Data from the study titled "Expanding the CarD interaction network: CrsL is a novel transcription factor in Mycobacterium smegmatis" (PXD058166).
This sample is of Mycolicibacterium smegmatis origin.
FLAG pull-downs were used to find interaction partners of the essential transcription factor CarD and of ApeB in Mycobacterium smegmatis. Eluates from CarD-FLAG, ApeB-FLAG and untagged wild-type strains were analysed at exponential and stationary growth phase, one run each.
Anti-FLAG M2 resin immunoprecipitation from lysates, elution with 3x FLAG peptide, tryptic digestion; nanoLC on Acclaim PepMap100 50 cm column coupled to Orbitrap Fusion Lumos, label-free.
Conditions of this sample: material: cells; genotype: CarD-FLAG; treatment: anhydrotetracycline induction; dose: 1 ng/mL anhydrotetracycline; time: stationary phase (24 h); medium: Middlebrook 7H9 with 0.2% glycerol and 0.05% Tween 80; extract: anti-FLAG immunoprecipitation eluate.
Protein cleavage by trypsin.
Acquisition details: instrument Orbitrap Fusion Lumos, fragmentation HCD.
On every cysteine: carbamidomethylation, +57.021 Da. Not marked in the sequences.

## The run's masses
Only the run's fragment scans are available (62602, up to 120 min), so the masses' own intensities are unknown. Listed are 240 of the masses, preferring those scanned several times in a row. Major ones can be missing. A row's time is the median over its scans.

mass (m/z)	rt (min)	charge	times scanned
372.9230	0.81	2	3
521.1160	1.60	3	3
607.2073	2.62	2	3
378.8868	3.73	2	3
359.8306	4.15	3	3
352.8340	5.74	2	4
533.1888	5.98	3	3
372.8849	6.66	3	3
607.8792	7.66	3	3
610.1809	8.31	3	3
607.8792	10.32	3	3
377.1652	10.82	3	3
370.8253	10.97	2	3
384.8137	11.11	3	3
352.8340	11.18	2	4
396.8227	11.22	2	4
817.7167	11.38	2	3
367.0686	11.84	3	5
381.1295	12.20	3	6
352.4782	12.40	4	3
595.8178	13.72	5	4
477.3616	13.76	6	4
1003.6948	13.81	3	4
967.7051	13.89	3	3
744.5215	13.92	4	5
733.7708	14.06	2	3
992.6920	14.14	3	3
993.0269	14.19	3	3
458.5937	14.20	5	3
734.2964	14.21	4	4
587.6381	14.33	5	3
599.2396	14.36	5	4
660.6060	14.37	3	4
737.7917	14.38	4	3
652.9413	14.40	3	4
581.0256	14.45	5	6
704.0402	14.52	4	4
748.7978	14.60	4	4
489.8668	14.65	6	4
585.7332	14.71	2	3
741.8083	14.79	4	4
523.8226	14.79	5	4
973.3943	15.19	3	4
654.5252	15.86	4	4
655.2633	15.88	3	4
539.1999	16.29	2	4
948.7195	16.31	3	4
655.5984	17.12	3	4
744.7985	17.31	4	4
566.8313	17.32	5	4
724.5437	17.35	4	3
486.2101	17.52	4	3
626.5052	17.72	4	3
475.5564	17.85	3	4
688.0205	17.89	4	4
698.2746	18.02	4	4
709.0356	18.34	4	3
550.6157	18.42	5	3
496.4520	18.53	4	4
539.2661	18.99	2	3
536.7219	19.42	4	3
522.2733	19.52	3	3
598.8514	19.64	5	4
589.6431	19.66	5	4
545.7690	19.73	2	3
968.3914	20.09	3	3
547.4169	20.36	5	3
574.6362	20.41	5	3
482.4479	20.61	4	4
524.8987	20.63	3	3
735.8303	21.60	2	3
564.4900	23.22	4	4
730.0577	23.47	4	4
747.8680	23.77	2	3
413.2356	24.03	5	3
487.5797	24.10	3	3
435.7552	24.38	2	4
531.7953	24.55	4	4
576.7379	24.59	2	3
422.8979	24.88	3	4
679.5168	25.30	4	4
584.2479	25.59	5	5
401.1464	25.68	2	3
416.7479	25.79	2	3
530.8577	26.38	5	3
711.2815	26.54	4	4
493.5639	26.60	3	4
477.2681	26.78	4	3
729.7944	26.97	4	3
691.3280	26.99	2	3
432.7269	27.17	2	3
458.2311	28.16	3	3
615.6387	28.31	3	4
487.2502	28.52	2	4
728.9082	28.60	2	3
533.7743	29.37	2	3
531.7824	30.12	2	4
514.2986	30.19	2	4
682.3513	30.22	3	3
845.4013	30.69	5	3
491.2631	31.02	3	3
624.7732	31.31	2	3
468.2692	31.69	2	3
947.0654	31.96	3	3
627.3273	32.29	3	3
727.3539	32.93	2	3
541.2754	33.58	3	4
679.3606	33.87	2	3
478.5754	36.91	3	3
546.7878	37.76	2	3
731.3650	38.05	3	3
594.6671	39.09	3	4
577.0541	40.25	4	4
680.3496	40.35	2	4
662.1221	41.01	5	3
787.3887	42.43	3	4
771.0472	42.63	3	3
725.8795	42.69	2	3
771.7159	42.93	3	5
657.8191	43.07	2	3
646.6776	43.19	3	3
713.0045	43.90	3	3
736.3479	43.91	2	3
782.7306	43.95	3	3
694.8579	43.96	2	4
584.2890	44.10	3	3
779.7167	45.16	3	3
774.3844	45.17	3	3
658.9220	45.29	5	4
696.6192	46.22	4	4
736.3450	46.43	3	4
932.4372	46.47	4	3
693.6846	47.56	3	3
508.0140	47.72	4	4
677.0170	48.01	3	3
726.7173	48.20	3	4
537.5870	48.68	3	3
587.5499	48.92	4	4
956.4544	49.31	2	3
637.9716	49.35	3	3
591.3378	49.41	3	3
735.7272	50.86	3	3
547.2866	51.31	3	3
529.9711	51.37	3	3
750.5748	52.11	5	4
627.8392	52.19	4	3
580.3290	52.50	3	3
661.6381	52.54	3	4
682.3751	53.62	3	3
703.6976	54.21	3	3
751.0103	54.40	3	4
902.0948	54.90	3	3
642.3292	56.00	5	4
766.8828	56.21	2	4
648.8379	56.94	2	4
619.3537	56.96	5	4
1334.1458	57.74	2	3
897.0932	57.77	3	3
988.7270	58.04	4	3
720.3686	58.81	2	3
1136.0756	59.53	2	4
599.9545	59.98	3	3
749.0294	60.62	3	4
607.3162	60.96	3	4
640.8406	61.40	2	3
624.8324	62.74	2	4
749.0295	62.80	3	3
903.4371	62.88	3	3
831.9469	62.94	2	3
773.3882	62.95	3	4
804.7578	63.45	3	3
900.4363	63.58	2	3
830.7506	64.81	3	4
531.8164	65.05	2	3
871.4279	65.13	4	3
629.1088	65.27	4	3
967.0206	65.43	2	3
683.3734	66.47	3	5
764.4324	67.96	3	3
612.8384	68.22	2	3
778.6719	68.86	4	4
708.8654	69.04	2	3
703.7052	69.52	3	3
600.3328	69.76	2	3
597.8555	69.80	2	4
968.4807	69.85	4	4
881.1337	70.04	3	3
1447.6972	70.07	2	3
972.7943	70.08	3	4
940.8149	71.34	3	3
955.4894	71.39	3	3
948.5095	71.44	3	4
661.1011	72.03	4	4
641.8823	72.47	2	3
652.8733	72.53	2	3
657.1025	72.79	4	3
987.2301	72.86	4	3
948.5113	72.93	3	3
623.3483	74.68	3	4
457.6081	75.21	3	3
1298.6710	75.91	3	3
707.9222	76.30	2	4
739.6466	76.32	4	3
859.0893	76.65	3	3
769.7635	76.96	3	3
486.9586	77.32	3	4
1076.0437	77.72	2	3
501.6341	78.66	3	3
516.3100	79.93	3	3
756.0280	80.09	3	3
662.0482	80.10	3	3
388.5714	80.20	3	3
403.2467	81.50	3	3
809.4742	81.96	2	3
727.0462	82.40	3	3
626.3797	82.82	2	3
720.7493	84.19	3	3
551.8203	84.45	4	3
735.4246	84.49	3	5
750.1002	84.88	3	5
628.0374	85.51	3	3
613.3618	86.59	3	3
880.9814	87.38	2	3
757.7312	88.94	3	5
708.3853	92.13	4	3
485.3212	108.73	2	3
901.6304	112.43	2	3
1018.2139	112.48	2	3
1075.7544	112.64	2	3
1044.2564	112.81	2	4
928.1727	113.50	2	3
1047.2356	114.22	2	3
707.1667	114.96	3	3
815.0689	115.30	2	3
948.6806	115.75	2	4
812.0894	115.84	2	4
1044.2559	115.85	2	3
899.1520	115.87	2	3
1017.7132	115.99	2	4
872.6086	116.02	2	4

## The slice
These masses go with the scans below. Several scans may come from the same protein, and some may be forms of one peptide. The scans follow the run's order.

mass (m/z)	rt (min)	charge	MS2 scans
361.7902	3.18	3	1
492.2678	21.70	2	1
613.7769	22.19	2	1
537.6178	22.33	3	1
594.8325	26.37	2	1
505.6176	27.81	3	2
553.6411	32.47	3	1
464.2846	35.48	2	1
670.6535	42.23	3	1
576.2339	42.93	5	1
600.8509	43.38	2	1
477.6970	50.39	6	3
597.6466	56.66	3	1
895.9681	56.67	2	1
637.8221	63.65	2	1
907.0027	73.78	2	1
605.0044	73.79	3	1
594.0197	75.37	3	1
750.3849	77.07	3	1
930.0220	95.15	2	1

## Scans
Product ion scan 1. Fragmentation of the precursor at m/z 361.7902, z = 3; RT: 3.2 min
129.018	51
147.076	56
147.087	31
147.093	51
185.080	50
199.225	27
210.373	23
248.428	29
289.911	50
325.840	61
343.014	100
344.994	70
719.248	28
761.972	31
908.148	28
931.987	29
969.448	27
Possible identities: no peptide assigned

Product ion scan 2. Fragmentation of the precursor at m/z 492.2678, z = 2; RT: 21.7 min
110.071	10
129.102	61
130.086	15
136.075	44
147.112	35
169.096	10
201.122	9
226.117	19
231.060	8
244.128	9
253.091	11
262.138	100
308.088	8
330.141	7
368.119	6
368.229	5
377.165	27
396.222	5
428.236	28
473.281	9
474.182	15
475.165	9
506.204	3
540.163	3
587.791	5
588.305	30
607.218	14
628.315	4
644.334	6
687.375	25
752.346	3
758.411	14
Possible identities:
#1 AGPAVDALNR (99%)
Protein: Uncharacterized protein (MSMEI_4222, I7FPN5)
Labelled peaks: {"473.28": "y4", "588.31": "y5", "687.38": "y6", "758.41": "y7", "428.24": "y8^2", "226.12": "b3", "396.22": "b5", "368.23": "a5"}

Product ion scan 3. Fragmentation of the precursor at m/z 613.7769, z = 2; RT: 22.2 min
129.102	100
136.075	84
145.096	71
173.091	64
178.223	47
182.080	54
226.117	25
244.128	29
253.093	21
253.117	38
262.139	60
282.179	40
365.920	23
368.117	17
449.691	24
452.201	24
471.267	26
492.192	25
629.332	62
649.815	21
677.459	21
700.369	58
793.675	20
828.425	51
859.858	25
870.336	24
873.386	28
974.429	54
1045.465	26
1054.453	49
Possible identities:
#1 TAALDRCDAAY (99%)
Protein: Uncharacterized protein (MSMEI_4222, I7FPN5)
Labelled peaks: {"182.08": "y1", "253.12": "y2", "870.34": "y7", "1054.45": "y9", "173.09": "b2", "244.13": "b3", "452.20": "b8^2", "974.43": "b9", "1045.47": "b10", "226.12": "b3-H2O", "145.10": "a2", "136.08": "imm. Y"}
Probable second peptide in the scan: LSVVQAGTPAQR/2 at m/z 613.85, with y4 471.27, y6 629.33, y7 700.37, y8 828.43

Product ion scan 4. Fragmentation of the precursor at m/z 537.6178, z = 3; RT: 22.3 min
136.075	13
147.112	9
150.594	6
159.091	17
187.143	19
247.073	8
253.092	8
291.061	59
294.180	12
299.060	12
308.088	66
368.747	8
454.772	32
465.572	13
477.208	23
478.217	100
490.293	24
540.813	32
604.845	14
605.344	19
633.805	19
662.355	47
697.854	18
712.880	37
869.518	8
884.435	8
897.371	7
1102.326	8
Possible identities:
#1 WTDQTAPAAAVARPR (90%)
Protein: DUF2510 domain-containing protein (MSMEI_5557, I7G8M1)
Labelled peaks: {"454.77": "y9^2", "490.29": "y10^2", "540.81": "y11^2", "604.85": "y12^2", "662.36": "y13^2", "712.88": "y14^2", "159.09": "imm. W", "605.34": "y12^2+i"}

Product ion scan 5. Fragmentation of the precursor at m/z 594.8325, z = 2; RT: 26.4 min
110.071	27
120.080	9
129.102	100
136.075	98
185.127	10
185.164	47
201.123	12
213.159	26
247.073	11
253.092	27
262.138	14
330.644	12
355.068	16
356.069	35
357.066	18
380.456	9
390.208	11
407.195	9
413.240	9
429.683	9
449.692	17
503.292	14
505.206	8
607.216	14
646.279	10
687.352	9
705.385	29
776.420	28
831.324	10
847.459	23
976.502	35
Possible identities:
#1 VLEAATTLSQR (99%)
Protein: ESX-1 secretion system protein EccA1 (eccA1, A0QNI9)
Labelled peaks: {"390.21": "y3", "503.29": "y4", "705.39": "y6", "776.42": "y7", "847.46": "y8", "976.50": "y9", "213.16": "b2", "413.24": "b4", "185.16": "a2"}

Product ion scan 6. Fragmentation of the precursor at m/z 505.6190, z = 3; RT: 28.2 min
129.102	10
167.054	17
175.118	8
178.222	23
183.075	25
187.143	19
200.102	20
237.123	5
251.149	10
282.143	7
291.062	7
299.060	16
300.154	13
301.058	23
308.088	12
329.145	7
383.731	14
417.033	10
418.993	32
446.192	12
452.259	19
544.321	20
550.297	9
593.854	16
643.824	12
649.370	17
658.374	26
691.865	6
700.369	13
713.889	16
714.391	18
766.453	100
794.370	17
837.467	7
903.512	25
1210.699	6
Possible identities:
#1 AQEVAIHPALRPNV (90%)
Protein: Molybdenum import ATP-binding protein ModC (MSMEG_2014, A0QTZ0)
Labelled peaks: {"766.45": "y7", "383.73": "y7^2", "903.51": "y8", "452.26": "y8^2", "544.32": "y10^2", "593.85": "y11^2", "658.37": "y12^2", "200.10": "b2", "329.15": "b3", "649.37": "y12-H2O^2", "713.89": "y13-NH3^2", "183.08": "b2-NH3", "251.15": "internal IH", "282.14": "internal EVA-H2O", "300.15": "internal EVA", "714.39": "y13-NH3^2+i"}

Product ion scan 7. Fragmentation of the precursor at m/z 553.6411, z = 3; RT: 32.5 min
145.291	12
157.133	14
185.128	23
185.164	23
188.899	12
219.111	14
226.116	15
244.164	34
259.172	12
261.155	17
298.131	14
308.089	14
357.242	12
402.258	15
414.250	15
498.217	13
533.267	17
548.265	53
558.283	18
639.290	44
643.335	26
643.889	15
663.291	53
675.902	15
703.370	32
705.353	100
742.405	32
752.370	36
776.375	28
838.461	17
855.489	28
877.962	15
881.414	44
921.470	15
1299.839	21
Possible identities:
#1 VLKGTENLVFNEAPK (90%)
Protein: PemK-like protein (MSMEG_4558, A0R0Z0)
Labelled peaks: {"244.16": "y2", "558.28": "y5", "705.35": "y6", "742.41": "b7", "855.49": "b8", "838.46": "b8-NH3", "185.16": "a2"}

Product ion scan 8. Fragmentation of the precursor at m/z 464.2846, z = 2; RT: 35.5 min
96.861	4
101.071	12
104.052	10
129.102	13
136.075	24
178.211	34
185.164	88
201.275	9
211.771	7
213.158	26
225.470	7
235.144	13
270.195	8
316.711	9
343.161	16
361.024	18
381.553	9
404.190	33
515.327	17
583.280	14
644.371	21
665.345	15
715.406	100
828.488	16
Possible identities:
#1 VLAENLLR (90%)
Protein: Aconitate hydratase A (acnA, A0QX20)
Labelled peaks: {"515.33": "y4", "644.37": "y5", "715.41": "y6", "828.49": "y7", "213.16": "b2", "185.16": "a2"}

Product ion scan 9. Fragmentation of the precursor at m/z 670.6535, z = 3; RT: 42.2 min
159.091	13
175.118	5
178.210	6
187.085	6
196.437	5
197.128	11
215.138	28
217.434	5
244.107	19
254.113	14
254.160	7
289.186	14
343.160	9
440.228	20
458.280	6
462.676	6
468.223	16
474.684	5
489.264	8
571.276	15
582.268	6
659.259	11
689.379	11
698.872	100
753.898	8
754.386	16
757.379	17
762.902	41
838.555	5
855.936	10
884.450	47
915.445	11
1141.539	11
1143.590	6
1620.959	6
Possible identities:
#1 (ac)-TQADNSPLPESAGEAEVPR (90%)
Protein: Conserved integral membrane alanine and leucine rich protein (MSMEI_2700, I7FK83)
Labelled peaks: {"175.12": "y1", "757.38": "y7", "915.45": "y9", "1141.54": "y11", "571.28": "y11^2", "343.16": "b3", "659.26": "b6", "254.16": "y2-H2O", "254.11": "b2-H2O"}
Probable second peptide in the scan: ELGWQPRPVEESIAEAAK/3 at m/z 670.68, with y3 289.19, y5 489.26, y7 689.38, y11 1143.59

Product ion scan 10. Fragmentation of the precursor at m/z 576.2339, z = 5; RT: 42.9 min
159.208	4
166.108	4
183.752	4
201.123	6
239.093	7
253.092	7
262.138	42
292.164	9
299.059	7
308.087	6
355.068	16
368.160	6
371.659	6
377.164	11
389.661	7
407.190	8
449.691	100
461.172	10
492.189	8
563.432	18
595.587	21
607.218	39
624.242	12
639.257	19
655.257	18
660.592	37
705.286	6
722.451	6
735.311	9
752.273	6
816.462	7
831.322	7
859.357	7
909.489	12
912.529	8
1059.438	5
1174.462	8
Possible identities: unknown

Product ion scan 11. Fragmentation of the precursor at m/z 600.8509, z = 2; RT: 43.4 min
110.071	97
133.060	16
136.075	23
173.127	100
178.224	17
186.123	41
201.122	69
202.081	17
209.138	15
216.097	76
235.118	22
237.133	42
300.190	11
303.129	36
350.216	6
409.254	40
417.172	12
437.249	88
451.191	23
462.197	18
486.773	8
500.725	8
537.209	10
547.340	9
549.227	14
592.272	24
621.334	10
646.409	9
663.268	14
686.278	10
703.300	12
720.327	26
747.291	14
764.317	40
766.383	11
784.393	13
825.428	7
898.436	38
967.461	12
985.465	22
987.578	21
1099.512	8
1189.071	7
Possible identities:
#1 NVGANVVSSLIK (90%)
Protein: DNA polymerase III subunit alpha (dnaE1, I7FDH2)
Labelled peaks: {"547.34": "y5", "646.41": "y6", "987.58": "y10", "186.12": "a2"}

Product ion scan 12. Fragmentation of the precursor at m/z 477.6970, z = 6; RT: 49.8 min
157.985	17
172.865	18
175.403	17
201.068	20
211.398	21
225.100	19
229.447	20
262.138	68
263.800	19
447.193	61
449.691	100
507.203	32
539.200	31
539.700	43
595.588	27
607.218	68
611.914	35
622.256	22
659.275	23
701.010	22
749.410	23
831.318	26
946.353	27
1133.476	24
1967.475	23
Possible identities: unassigned

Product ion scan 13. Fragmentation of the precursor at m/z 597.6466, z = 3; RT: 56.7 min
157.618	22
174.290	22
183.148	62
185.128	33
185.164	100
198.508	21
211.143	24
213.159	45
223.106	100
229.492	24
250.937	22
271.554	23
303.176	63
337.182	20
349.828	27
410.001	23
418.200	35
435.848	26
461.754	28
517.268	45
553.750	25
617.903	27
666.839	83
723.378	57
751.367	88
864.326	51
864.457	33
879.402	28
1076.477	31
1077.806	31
Possible identities:
#1 IAAVLDDGTALSFVDQR (90%)
Protein: Formamidopyrimidine-DNA glycosylase (fpg, A0QV21)
Labelled peaks: {"303.18": "y2", "418.20": "y3", "517.27": "y4", "751.37": "y6", "864.46": "y7", "185.13": "b2"}

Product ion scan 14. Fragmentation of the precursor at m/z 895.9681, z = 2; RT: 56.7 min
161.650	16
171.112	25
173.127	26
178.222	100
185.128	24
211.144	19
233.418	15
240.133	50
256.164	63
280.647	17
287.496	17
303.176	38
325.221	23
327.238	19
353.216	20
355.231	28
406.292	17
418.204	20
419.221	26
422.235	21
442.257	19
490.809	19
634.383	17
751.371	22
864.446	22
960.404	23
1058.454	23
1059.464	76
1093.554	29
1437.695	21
Same neutral mass as scan 13, in a different charge state and at about the same time. Recurring here: scan 13's b2, y2, y3, y6 and y7.
Possible identities:
#1 IAAVLDDGTALSFVDQR (99%)
Protein: Formamidopyrimidine-DNA glycosylase (fpg, A0QV21)
Labelled peaks: {"303.18": "y2", "418.20": "y3", "751.37": "y6", "864.45": "y7", "1093.55": "y10", "185.13": "b2", "256.16": "b3", "355.23": "b4", "327.24": "a4"}

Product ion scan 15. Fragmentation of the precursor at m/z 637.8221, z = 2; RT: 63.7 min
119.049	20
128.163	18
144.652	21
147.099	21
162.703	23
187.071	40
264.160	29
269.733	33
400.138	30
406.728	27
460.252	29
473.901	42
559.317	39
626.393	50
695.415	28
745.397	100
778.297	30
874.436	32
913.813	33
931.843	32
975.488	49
Possible identities:
#1 DALTEWVDAVR (99%)
Protein: Uncharacterized protein (MSMEI_4222, I7FPN5)
Labelled peaks: {"460.25": "y4", "559.32": "y5", "745.40": "y6", "874.44": "y7", "975.49": "y8", "187.07": "b2"}

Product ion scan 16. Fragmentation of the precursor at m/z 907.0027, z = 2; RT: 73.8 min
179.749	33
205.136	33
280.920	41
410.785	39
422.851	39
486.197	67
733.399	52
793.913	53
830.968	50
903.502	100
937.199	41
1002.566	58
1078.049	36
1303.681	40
Possible identities:
#1 LIPWSDVVGLSFPVGAR (90%)
Protein: Low molecular weight protein antigen 6 PH domain-containing protein (MSMEG_3074, A0QWV2)
Labelled peaks: {"733.40": "y7", "903.50": "y9", "1002.57": "y10", "1303.68": "y13", "793.91": "y15^2", "486.20": "internal PWSD"}

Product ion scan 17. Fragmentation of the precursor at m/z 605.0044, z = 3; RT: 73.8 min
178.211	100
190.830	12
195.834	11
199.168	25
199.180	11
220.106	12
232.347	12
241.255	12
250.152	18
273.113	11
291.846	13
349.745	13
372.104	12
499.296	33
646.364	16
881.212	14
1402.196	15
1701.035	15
Possible identities:
#1 LIPWSDVVGLSFPVGAR (60%)
#2 anything else (40%)
Protein: Low molecular weight protein antigen 6 PH domain-containing protein (MSMEG_3074, A0QWV2), if the peptide is right
Labelled peaks: {"499.30": "y5", "250.15": "y5^2", "646.36": "y6", "199.18": "a2"}

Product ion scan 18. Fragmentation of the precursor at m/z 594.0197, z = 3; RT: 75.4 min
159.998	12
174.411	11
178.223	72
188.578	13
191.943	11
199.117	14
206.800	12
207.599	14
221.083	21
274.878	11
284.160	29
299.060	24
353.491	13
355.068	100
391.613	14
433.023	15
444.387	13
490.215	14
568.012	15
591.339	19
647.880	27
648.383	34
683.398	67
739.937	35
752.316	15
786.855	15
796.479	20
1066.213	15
Possible identities:
#1 STLLALVAGLLRPDQGR (90%)
Protein: Molybdenum import ATP-binding protein ModC (MSMEG_2014, A0QTZ0)
Labelled peaks: {"591.34": "y11^2", "647.88": "y12^2", "683.40": "y13^2", "739.94": "y14^2", "796.48": "y15^2", "284.16": "b3-H2O", "648.38": "y12^2+i"}

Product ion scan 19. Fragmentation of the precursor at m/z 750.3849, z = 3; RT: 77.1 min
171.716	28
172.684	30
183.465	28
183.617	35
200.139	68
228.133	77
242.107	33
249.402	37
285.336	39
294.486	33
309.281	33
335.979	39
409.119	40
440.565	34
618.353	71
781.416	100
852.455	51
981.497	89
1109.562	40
Possible identities:
#1 NIITNDAGEIVQEAYTTLAGR (90%)
Protein: UPF0336 protein MSMEG_1340 (MSMEG_1340, A0QS40)
Labelled peaks: {"618.35": "y6", "781.42": "y7", "852.46": "y8", "981.50": "y9", "1109.56": "y10", "228.13": "b2", "200.14": "a2"}

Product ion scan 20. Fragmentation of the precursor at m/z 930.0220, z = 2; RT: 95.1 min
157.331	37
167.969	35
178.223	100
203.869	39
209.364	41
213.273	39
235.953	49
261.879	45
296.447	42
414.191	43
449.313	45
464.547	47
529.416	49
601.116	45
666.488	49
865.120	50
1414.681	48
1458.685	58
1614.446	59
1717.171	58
Possible identities: not identified

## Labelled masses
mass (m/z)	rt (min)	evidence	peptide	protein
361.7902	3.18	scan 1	unassigned	-
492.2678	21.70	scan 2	AGPAVDALNR	Uncharacterized protein (I7FPN5)
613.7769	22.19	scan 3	TAALDRCDAAY	Uncharacterized protein (I7FPN5)
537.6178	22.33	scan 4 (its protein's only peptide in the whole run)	WTDQTAPAAAVARPR	DUF2510 domain-containing protein (I7G8M1) (rests on one peptide)
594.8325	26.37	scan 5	VLEAATTLSQR	eccA1
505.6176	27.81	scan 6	AQEVAIHPALRPNV	Molybdenum import ATP-binding protein ModC (A0QTZ0)
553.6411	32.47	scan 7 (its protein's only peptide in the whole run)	VLKGTENLVFNEAPK	PemK-like protein (A0R0Z0) (rests on one peptide)
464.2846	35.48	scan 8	VLAENLLR	acnA
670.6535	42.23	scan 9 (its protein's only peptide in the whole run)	(ac)-TQADNSPLPESAGEAEVPR	Conserved integral membrane alanine and leucine rich protein (I7FK83) (rests on one peptide)
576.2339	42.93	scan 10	unassigned	-
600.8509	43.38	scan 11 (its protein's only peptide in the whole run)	NVGANVVSSLIK	dnaE1 (rests on one peptide)
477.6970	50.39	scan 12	unassigned	-
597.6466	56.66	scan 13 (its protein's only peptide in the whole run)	IAAVLDDGTALSFVDQR	fpg (rests on one peptide)
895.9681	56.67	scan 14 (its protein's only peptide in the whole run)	IAAVLDDGTALSFVDQR	fpg (rests on one peptide)
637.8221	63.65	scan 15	DALTEWVDAVR	Uncharacterized protein (I7FPN5)
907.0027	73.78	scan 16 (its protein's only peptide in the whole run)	LIPWSDVVGLSFPVGAR	Low molecular weight protein antigen 6 PH domain-containing protein (A0QWV2) (rests on one peptide)
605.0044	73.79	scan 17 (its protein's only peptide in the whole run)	LIPWSDVVGLSFPVGAR (uncertain)	Low molecular weight protein antigen 6 PH domain-containing protein (A0QWV2), if the peptide is right (rests on one peptide)
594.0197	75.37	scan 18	STLLALVAGLLRPDQGR	Molybdenum import ATP-binding protein ModC (A0QTZ0)
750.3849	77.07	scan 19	NIITNDAGEIVQEAYTTLAGR	UPF0336 protein MSMEG_1340 (A0QS40)
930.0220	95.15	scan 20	unassigned	-

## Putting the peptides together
- Scans 2, 3 and 15: 3 peptides of Uncharacterized protein (MSMEI_4222, I7FPN5). These scans cover residues 116-125, 144-154 and 181-191 of its 191 residues.
- Scans 6 and 18: 2 peptides of Molybdenum import ATP-binding protein ModC (MSMEG_2014, A0QTZ0). These scans cover residues 38-54 and 348-361 of its 361 residues.